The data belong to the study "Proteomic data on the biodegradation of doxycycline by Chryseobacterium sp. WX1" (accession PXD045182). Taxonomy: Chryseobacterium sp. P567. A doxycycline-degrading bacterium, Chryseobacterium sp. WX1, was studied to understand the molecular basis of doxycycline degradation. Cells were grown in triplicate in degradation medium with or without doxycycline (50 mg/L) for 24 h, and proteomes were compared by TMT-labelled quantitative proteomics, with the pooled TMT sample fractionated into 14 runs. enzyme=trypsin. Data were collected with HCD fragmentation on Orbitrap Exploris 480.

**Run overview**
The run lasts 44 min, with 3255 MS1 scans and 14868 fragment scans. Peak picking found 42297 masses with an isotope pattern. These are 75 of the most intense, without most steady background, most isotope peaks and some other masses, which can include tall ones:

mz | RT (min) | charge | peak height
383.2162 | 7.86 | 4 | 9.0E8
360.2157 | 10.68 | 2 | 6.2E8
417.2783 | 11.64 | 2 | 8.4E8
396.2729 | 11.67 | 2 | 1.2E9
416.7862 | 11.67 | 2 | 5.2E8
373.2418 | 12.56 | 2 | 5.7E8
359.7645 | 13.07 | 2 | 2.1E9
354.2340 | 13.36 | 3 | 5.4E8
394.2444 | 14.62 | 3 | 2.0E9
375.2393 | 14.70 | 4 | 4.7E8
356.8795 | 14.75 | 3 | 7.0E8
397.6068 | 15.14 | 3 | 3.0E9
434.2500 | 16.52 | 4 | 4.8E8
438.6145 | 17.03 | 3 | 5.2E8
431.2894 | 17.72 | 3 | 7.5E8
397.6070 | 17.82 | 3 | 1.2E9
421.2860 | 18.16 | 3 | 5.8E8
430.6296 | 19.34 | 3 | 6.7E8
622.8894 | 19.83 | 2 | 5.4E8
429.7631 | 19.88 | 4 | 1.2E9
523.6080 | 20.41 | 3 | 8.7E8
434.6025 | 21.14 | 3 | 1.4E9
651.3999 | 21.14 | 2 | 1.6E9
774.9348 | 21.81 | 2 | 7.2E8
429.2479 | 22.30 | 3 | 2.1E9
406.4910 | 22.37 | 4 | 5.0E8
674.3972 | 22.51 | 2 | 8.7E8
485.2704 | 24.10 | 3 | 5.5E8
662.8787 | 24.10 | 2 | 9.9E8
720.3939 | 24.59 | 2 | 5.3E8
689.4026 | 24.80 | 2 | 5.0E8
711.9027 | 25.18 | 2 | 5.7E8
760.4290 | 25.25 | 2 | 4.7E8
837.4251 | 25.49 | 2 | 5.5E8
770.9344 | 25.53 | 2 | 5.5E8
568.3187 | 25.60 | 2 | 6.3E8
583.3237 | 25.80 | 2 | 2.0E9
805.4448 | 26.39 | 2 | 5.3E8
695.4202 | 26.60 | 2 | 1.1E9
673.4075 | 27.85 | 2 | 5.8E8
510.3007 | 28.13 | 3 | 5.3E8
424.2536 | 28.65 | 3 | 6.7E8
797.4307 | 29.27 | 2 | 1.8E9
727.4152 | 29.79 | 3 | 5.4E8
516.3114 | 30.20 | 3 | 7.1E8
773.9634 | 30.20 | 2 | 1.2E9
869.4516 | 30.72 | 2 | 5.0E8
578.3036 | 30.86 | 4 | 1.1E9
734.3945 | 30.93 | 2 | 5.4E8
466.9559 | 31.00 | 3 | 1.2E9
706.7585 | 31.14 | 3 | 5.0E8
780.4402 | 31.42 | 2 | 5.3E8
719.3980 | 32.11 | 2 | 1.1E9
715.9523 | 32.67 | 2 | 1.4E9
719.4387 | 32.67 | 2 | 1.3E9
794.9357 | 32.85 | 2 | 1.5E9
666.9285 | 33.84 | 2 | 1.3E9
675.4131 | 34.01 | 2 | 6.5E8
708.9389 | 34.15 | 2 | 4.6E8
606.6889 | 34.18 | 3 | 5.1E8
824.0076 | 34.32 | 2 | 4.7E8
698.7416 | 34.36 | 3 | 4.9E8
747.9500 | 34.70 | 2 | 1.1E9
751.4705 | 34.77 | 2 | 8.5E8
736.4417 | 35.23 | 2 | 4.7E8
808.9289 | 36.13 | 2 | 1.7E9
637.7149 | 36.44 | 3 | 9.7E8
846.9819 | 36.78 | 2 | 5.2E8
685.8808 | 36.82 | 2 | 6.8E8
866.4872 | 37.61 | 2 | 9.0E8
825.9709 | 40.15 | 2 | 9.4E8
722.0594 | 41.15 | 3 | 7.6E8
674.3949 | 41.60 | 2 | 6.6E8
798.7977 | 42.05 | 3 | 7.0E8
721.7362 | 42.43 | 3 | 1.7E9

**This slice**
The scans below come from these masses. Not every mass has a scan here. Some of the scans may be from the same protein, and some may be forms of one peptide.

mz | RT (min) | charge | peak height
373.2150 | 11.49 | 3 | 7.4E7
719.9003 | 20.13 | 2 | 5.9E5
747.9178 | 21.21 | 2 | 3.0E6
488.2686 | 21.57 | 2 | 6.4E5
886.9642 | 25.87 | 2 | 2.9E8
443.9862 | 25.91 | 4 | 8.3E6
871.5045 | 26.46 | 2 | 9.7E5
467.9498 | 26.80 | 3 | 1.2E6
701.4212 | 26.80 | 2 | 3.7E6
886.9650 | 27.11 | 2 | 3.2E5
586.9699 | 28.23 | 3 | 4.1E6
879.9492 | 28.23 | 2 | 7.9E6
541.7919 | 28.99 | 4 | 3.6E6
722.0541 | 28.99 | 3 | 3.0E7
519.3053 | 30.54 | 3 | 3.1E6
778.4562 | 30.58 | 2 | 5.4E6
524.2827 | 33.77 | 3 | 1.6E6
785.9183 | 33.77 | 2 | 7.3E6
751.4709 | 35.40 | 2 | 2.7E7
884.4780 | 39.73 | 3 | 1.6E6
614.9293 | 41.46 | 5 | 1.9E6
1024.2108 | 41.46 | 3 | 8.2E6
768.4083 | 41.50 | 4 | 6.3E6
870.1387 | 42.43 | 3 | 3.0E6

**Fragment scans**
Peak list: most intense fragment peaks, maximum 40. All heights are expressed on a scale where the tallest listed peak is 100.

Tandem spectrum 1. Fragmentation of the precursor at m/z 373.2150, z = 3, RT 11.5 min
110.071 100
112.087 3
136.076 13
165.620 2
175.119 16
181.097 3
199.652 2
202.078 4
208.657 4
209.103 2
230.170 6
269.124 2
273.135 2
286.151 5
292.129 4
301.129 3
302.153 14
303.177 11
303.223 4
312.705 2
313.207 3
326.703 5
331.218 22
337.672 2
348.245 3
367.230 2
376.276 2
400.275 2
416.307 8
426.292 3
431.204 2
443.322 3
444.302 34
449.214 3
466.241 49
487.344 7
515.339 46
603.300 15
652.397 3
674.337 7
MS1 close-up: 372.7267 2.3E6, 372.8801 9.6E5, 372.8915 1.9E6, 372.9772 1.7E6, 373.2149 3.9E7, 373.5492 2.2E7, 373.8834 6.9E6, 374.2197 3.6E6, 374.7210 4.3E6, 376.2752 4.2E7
Candidate sequences: {"(tmt)-TIAHYQR": "very high"}
Source protein: Nicotinate phosphoribosyltransferase (pncB, A0A411DNK0, Chryseobacterium indologenes)
Interpreted peaks:
- 110.071: imm(H)
- 112.087: imm(R-NH3)
- 136.076: imm(Y)
- 175.119: y1
- 209.103: int(AH)
- 230.170: intact tag
- 273.135: int(HY-CO)
- 286.151: y2-NH3
- 292.129: int(YQ)
- 301.129: int(HY)
- 302.153: y4(2+)
- 303.177: y2
- 303.223: a1
- 326.703: b4(2+)
- 331.218: b1
- 337.672: y5(2+)
- 416.307: a2
- 426.292: b2-H2O
- 444.302: b2
- 449.214: y3-NH3
- 466.241: y3
- 487.344: a3
- 515.339: b3
- 603.300: y4
- 652.397: b4
- 674.337: y5

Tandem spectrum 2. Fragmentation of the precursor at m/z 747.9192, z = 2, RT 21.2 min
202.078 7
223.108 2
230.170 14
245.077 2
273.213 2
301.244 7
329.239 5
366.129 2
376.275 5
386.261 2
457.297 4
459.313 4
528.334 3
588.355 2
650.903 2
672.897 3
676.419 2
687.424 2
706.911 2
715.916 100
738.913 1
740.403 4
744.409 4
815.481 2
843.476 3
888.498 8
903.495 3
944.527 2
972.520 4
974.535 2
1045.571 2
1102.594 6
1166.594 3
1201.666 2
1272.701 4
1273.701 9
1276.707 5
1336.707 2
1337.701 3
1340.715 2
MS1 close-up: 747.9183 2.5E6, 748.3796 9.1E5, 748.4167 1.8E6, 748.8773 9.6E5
Candidate sequences: {"(tmt)-VGAASEVEM(ox)K(tmt)": "high"}
Source protein: Chaperonin GroEL (groL, A0A411DKB4, Chryseobacterium indologenes)
Interpreted peaks:
- 230.170: intact tag
- 301.244: a1
- 329.239: b1
- 376.275: y1
- 386.261: b2
- 457.297: b3
- 459.313: y2-CH4SO
- 528.334: b4
- 588.355: y3-CH4SO
- 687.424: y4-CH4SO
- 715.916: p-CH4SO(2+)
- 738.913: p-H2O(2+)
- 744.409: b6
- 815.481: a7
- 843.476: b7
- 903.495: y6-CH4SO
- 944.527: a8
- 972.520: b8
- 974.535: y7-CH4SO
- 1045.571: y8-CH4SO
- 1102.594: y9-CH4SO
- 1166.594: y9

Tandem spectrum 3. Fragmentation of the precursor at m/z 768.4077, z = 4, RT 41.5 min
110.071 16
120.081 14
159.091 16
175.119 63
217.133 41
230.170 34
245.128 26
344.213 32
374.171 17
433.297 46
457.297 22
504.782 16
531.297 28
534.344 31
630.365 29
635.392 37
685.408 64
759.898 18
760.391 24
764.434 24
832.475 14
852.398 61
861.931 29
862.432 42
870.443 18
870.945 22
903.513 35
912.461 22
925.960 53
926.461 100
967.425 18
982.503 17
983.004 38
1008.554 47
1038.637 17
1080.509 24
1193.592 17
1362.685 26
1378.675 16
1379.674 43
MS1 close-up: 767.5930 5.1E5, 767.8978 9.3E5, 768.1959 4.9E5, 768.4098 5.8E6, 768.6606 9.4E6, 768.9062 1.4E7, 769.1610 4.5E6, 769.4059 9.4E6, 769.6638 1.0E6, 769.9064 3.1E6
Candidate sequences: {"(tmt)-SVDVPVLVMHGEDDQIVPFETTGK(tmt)": "high"}
Source protein: Alpha/beta hydrolase (EU348_11035, A0A411DMU1, Chryseobacterium indologenes)
Interpreted peaks:
- 110.071: imm(H)
- 120.081: imm(F)
- 230.170: intact tag
- 374.171: int(PFE)
- 433.297: y2
- 504.782: y7(2+)
- 531.297: b3
- 534.344: y3
- 630.365: b4
- 635.392: y4
- 764.434: y5
- 861.931: b14(2+)
- 862.432: b14(2+) iso1
- 925.960: b15(2+)
- 926.461: b15(2+) iso1
- 982.503: b16(2+)
- 983.004: b16(2+) iso1
- 1008.554: y7
- 1038.637: b8

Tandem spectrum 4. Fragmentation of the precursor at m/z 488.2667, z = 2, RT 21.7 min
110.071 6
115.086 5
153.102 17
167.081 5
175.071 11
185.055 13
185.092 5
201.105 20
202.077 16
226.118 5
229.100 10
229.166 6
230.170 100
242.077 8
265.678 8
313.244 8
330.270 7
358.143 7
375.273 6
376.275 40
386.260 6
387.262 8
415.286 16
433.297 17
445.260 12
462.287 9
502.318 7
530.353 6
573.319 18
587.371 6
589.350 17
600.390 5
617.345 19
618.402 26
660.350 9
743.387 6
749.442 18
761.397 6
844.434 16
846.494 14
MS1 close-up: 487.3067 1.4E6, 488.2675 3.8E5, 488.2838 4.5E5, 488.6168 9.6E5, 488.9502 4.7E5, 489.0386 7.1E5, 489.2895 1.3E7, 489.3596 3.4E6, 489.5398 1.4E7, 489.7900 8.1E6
Candidate sequences: none found

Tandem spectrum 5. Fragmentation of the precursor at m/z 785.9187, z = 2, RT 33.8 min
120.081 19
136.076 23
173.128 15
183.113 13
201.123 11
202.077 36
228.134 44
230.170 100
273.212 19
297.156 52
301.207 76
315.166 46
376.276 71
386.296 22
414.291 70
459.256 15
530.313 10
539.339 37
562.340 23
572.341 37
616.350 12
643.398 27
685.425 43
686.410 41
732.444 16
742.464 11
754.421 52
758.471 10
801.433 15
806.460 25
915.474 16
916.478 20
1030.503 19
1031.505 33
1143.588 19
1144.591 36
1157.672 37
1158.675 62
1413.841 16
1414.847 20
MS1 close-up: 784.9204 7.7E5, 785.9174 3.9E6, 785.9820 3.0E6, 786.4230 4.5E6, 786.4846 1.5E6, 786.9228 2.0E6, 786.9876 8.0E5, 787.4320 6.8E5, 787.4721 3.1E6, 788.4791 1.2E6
Candidate sequences: {"LNSILDNDFYK(tmt)": "very high"}
Source protein: Nicotinate phosphoribosyltransferase (pncB, A0A411DNK0, Chryseobacterium indologenes)
Interpreted peaks:
- 120.081: imm(F)
- 136.076: imm(Y)
- 228.134: b2
- 230.170: intact tag
- 297.156: b3-H2O
- 315.166: b3
- 376.276: y1
- 539.339: y2
- 686.410: y3
- 801.433: y4
- 915.474: y5
- 1030.503: y6
- 1143.588: y7

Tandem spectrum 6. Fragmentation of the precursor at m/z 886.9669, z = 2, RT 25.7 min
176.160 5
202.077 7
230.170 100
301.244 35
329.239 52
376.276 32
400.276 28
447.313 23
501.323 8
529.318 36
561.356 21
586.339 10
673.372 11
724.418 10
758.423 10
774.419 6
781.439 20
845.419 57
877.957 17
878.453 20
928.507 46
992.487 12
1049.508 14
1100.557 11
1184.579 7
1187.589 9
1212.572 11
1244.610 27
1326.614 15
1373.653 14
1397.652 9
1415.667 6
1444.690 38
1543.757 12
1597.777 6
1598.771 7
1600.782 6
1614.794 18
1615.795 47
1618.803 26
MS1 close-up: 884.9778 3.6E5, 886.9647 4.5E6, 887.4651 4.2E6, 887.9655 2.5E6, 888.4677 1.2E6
Candidate sequences: {"(tmt)-VAEGSGDFGYNAK(tmt)": "very high"}
Source protein: Chaperonin GroEL (groL, A0A411DKB4, Chryseobacterium indologenes)
Interpreted peaks:
- 230.170: intact tag
- 301.244: a1
- 329.239: b1
- 376.276: y1
- 400.276: b2
- 447.313: y2
- 501.323: a3
- 529.318: b3
- 561.356: y3
- 586.339: b4
- 673.372: b5
- 724.418: y4
- 781.439: y5
- 845.419: b7
- 877.957: p-H2O(2+)
- 878.453: p-NH3(2+)
- 928.507: y6
- 992.487: b8
- 1049.508: b9
- 1100.557: y8
- 1184.579: a10
- 1187.589: y9
- 1212.572: b10
- 1244.610: y10
- 1326.614: b11
- 1373.653: y11
- 1397.652: b12
- 1444.690: y12

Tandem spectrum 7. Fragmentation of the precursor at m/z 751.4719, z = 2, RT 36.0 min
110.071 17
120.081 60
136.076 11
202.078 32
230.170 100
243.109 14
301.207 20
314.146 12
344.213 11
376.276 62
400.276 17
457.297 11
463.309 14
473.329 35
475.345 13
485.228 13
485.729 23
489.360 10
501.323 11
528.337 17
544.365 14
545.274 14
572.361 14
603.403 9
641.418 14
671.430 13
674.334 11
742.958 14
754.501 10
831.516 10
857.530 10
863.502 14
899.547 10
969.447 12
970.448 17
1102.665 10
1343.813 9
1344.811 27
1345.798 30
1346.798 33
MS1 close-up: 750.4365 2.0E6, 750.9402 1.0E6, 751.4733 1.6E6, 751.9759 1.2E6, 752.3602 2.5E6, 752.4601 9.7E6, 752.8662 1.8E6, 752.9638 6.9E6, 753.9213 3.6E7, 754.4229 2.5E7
Candidate sequences: {"(tmt)-AVTAVVENLK(tmt)": "very high"}
Source protein: Chaperonin GroEL (groL, A0A411DKB4, Chryseobacterium indologenes)
Interpreted peaks:
- 230.170: intact tag
- 301.207: b1
- 376.276: y1
- 400.276: b2
- 473.329: a3
- 489.360: y2
- 501.323: b3
- 544.365: a4
- 572.361: b4
- 603.403: y3
- 671.430: b5
- 742.958: p-NH3(2+)
- 831.516: y5
- 899.547: b7
- 1102.665: y8

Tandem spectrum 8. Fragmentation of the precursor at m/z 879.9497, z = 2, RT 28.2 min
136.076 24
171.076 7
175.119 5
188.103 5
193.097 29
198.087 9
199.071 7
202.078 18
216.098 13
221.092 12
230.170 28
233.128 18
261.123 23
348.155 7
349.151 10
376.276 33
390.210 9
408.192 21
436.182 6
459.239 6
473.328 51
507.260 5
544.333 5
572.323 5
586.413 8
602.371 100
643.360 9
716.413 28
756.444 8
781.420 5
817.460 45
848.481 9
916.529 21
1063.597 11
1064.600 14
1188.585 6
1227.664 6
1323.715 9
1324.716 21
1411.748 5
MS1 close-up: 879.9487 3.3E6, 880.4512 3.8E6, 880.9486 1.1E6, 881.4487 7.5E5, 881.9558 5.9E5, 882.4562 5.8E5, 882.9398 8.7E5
Candidate sequences: {"GYQSPYFVTNPEK(tmt)": "very high"}
Source protein: Chaperonin GroEL (groL, A0A411DKB4, Chryseobacterium indologenes)
Interpreted peaks:
- 136.076: imm(Y)
- 188.103: int(QS-CO)
- 193.097: a2
- 198.087: int(QS-H2O)
- 216.098: int(QS)
- 221.092: b2
- 230.170: intact tag
- 233.128: int(PY-CO)
- 261.123: int(PY)
- 348.155: int(SPY)
- 349.151: b3
- 376.276: y1
- 408.192: int(PYF)
- 436.182: b4
- 507.260: int(PYFV)
- 602.371: y3
- 716.413: y4
- 817.460: y5
- 916.529: y6
- 1063.597: y7
- 1064.600: y7 iso1
- 1323.715: y9

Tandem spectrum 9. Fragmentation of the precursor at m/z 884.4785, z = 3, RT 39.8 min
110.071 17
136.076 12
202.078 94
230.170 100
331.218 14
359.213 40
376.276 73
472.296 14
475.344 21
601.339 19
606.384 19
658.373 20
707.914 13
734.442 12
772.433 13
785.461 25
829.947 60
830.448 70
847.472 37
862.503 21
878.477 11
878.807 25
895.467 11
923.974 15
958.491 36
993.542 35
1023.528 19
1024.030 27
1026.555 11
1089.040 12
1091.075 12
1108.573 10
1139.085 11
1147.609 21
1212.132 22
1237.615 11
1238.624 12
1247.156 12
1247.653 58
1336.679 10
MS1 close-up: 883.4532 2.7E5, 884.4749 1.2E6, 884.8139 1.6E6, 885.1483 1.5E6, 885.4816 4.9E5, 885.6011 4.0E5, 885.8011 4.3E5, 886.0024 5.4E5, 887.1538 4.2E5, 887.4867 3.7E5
Candidate sequences: {"(tmt)-EIELEDK(tmt)VEN(deam)MGAQMVK(tmt)": "very high"}
Source protein: Chaperonin GroEL (groL, A0A411DKB4, Chryseobacterium indologenes)
Interpreted peaks:
- 230.170: intact tag
- 331.218: a1
- 359.213: b1
- 376.276: y1
- 472.296: b2
- 475.344: y2
- 601.339: b3
- 606.384: y3
- 658.373: b7(2+)
- 707.914: b8(2+)
- 734.442: y4
- 772.433: b9(2+)
- 829.947: b10(2+)
- 830.448: b10(2+) iso1
- 847.472: y11(2+)
- 862.503: y6
- 878.477: p-H2O(3+)
- 878.807: p-NH3(3+)
- 895.467: b11(2+)
- 923.974: b12(2+)
- 958.491: b6
- 993.542: y7
- 1023.528: b14(2+)
- 1024.030: b14(2+) iso1
- 1089.040: b15(2+)
- 1108.573: y8
- 1237.615: y9
- 1238.624: y9 iso1
- 1336.679: y10

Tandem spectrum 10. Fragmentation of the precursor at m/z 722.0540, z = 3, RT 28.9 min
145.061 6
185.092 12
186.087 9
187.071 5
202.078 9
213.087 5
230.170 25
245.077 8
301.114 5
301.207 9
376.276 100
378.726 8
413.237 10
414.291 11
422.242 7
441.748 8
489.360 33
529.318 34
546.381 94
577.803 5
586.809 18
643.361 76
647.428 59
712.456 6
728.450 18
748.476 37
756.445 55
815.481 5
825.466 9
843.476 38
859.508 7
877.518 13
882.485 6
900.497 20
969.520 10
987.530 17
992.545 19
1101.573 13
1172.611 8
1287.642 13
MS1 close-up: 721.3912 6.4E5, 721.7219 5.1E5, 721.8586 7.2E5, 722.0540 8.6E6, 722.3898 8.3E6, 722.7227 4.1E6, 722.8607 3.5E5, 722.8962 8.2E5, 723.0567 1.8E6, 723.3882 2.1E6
Candidate sequences: {"(tmt)-ALDNLSGSNADETTGIK(tmt)": "very high"}
Source protein: Chaperonin GroEL (groL, A0A411DKB4, Chryseobacterium indologenes)
Interpreted peaks:
- 145.061: int(SG)
- 186.087: int(NA)
- 187.071: int(AD)
- 230.170: intact tag
- 245.077: int(DE)
- 301.114: int(NAD)
- 301.207: b1
- 376.276: y1
- 414.291: b2
- 489.360: y2
- 529.318: b3
- 546.381: y3
- 643.361: b4
- 647.428: y4
- 728.450: a5
- 748.476: y5
- 756.445: b5
- 815.481: a6
- 825.466: b6-H2O
- 843.476: b6
- 859.508: y6-H2O
- 877.518: y6
- 882.485: b7-H2O
- 900.497: b7
- 969.520: b8-H2O
- 987.530: b8
- 992.545: y7
- 1101.573: b9
- 1172.611: b10
- 1287.642: b11

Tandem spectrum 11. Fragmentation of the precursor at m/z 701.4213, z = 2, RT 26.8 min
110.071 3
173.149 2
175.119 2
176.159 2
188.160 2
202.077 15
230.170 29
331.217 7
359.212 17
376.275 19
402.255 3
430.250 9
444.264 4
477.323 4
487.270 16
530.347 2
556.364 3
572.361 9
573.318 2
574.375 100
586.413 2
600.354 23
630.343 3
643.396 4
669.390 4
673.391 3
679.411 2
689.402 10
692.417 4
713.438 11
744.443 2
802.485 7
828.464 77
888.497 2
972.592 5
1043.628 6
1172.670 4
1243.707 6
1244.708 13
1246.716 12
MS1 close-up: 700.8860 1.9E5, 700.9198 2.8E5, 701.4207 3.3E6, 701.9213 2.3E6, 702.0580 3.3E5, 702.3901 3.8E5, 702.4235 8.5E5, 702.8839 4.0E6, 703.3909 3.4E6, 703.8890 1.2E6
Candidate sequences: {"(tmt)-EAGIIDPTK(tmt)": "very high"}
Source protein: Chaperonin GroEL (groL, A0A411DKB4, Chryseobacterium indologenes)
Interpreted peaks:
- 230.170: intact tag
- 331.217: a1
- 359.212: b1
- 376.275: y1
- 402.255: a2
- 430.250: b2
- 477.323: y2
- 487.270: b3
- 556.364: y3-H2O
- 572.361: a4
- 574.375: y3
- 600.354: b4
- 689.402: y4
- 692.417: p-H2O(2+)
- 713.438: b5
- 802.485: y5
- 828.464: b6
- 972.592: y7
- 1043.628: y8

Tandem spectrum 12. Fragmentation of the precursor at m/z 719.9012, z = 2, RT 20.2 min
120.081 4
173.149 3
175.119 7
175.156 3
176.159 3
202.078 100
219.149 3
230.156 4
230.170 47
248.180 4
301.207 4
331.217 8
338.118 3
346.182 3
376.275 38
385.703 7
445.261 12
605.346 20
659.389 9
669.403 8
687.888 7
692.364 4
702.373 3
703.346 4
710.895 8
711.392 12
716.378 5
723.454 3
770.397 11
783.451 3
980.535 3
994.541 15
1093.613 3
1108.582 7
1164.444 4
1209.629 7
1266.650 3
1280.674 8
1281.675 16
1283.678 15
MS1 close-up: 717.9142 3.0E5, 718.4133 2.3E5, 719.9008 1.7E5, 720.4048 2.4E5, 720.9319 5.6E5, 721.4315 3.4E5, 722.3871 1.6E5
Candidate sequences: {"(tmt)-TNPNNPIIGNR": "very high"}
Source protein: beta-N-acetylhexosaminidase (EG352_17800, A0AAD1DW46, Chryseobacterium indologenes)
Interpreted peaks:
- 175.119: y1
- 230.170: intact tag
- 331.217: b1
- 346.182: y3
- 445.261: b2
- 669.403: y6
- 710.895: p-H2O(2+)
- 711.392: p-NH3(2+)
- 770.397: b5
- 783.451: y7
- 980.535: b7
- 994.541: y9
- 1093.613: b8
- 1108.582: y10

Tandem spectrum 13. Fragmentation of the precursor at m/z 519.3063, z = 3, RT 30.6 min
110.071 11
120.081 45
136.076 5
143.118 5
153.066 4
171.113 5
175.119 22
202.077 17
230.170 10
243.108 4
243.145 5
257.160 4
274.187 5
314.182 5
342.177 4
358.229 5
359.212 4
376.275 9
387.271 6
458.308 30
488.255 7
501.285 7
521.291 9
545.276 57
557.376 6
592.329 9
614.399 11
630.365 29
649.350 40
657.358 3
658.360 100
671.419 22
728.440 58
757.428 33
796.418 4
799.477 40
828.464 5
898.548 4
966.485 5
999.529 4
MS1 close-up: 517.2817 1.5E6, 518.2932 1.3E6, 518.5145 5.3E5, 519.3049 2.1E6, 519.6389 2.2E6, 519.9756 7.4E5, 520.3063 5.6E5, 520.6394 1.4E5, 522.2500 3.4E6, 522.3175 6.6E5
Candidate sequences: {"(tmt)-EEGIVAGGGVALVR": "very high"}
Source protein: Chaperonin GroEL (groL, A0A411DKB4, Chryseobacterium indologenes)
Interpreted peaks:
- 143.118: int(GI-CO)
- 171.113: int(GI)
- 175.119: y1
- 230.170: intact tag
- 243.108: int(AGGG)
- 257.160: y2-NH3
- 274.187: y2
- 359.212: b1
- 387.271: y3
- 458.308: y4
- 488.255: b2
- 545.276: b3
- 557.376: y5
- 614.399: y6
- 630.365: a4
- 658.360: b4
- 671.419: y7
- 728.440: y8
- 757.428: b5
- 799.477: y9
- 828.464: b6
- 898.548: y10
- 999.529: b9

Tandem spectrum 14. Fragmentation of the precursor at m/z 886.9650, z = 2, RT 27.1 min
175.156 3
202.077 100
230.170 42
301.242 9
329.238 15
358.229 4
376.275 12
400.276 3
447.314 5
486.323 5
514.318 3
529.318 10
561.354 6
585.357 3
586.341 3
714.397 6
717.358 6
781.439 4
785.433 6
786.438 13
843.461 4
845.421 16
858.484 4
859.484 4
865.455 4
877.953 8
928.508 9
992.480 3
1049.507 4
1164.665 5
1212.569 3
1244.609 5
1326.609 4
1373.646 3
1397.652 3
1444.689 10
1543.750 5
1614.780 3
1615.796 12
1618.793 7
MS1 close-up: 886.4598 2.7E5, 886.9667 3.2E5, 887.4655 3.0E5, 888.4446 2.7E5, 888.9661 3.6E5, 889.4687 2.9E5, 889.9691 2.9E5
The same precursor as scan 6. Recurring here: that scan's y1, y2, y3, y5, y6, y10, y11 and y12.
Candidate sequences: {"(tmt)-VAEGSGDFGYNAK(tmt)": "very high"}
Source protein: Chaperonin GroEL (groL, A0A411DKB4, Chryseobacterium indologenes)
Interpreted peaks:
- 230.170: intact tag
- 301.242: a1
- 329.238: b1
- 376.275: y1
- 400.276: b2
- 447.314: y2
- 529.318: b3
- 561.354: y3
- 586.341: b4
- 781.439: y5
- 845.421: b7
- 877.953: p-H2O(2+)
- 928.508: y6
- 992.480: b8
- 1049.507: b9
- 1212.569: b10
- 1244.609: y10
- 1326.609: b11
- 1373.646: y11
- 1397.652: b12
- 1444.689: y12

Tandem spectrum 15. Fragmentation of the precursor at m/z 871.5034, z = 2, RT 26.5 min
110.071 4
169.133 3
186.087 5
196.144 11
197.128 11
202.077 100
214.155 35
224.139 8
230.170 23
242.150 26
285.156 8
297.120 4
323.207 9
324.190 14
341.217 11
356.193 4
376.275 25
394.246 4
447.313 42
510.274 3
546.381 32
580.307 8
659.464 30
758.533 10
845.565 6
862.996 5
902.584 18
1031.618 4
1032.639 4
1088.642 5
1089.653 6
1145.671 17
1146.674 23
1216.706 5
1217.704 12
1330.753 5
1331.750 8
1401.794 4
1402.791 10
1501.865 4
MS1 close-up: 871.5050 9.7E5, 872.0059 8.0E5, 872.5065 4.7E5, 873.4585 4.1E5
Candidate sequences: {"QIVANAGGEGSVIVAK(tmt)": "very high"}
Source protein: Chaperonin GroEL (groL, A0A411DKB4, Chryseobacterium indologenes)
Interpreted peaks:
- 186.087: int(AN)
- 214.155: a2
- 224.139: b2-H2O
- 230.170: intact tag
- 242.150: b2
- 285.156: int(VAN)
- 323.207: b3-H2O
- 324.190: b3-NH3
- 341.217: b3
- 356.193: int(VANA)
- 376.275: y1
- 394.246: b4-H2O
- 447.313: y2
- 546.381: y3
- 580.307: b6-NH3
- 659.464: y4
- 758.533: y5
- 845.565: y6
- 862.996: p-NH3(2+)
- 902.584: y7
- 1088.642: y9
- 1089.653: y9 iso1
- 1145.671: y10
- 1146.674: y10 iso1
- 1216.706: y11
- 1330.753: y12
- 1401.794: y13

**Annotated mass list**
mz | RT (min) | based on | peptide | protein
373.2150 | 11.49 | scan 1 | (tmt)-TIAHYQR | pncB
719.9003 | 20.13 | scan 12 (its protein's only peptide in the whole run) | (tmt)-TNPNNPIIGNR | beta-N-acetylhexosaminidase (A0AAD1DW46) (rests on one peptide)
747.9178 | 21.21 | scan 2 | (tmt)-VGAASEVEM(ox)K(tmt) | groL
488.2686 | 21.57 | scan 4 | unknown | -
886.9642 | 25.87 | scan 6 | (tmt)-VAEGSGDFGYNAK(tmt) | groL
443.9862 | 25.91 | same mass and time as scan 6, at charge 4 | (tmt)-VAEGSGDFGYNAK(tmt) | groL
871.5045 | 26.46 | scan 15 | QIVANAGGEGSVIVAK(tmt) | groL
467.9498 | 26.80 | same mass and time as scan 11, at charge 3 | (tmt)-EAGIIDPTK(tmt) | groL
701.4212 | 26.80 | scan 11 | (tmt)-EAGIIDPTK(tmt) | groL
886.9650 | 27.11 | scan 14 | (tmt)-VAEGSGDFGYNAK(tmt) | groL
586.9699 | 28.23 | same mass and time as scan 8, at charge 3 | GYQSPYFVTNPEK(tmt) | groL
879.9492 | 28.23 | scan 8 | GYQSPYFVTNPEK(tmt) | groL
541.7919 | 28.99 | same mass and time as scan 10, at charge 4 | (tmt)-ALDNLSGSNADETTGIK(tmt) | groL
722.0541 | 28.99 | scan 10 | (tmt)-ALDNLSGSNADETTGIK(tmt) | groL
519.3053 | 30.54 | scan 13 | (tmt)-EEGIVAGGGVALVR | groL
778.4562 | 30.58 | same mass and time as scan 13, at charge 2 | (tmt)-EEGIVAGGGVALVR | groL
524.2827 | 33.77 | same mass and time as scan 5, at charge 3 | LNSILDNDFYK(tmt) | pncB
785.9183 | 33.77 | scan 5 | LNSILDNDFYK(tmt) | pncB
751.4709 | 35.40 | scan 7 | (tmt)-AVTAVVENLK(tmt) | groL
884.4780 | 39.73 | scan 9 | (tmt)-EIELEDK(tmt)VEN(deam)MGAQMVK(tmt) | groL
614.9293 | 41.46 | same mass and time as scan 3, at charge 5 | (tmt)-SVDVPVLVMHGEDDQIVPFETTGK(tmt) | Alpha/beta hydrolase (A0A411DMU1)
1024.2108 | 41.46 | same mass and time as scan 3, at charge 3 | (tmt)-SVDVPVLVMHGEDDQIVPFETTGK(tmt) | Alpha/beta hydrolase (A0A411DMU1)
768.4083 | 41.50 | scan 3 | (tmt)-SVDVPVLVMHGEDDQIVPFETTGK(tmt) | Alpha/beta hydrolase (A0A411DMU1)
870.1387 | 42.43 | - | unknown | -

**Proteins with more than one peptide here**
- Scans 1 and 5: 2 peptides of Nicotinate phosphoribosyltransferase (pncB, A0A411DNK0, Chryseobacterium indologenes). These scans cover residues 6-16 and 288-294 of its 392 residues.
- Scans 2, 6, 7, 8, 9, 10, 11, 13, 14 and 15: 9 peptides of Chaperonin GroEL (groL, A0A411DKB4, Chryseobacterium indologenes). These scans cover residues 58-74, 122-131, 198-210, 381-390, 408-421, 425-441, 453-481 and 490-498 of its 541 residues.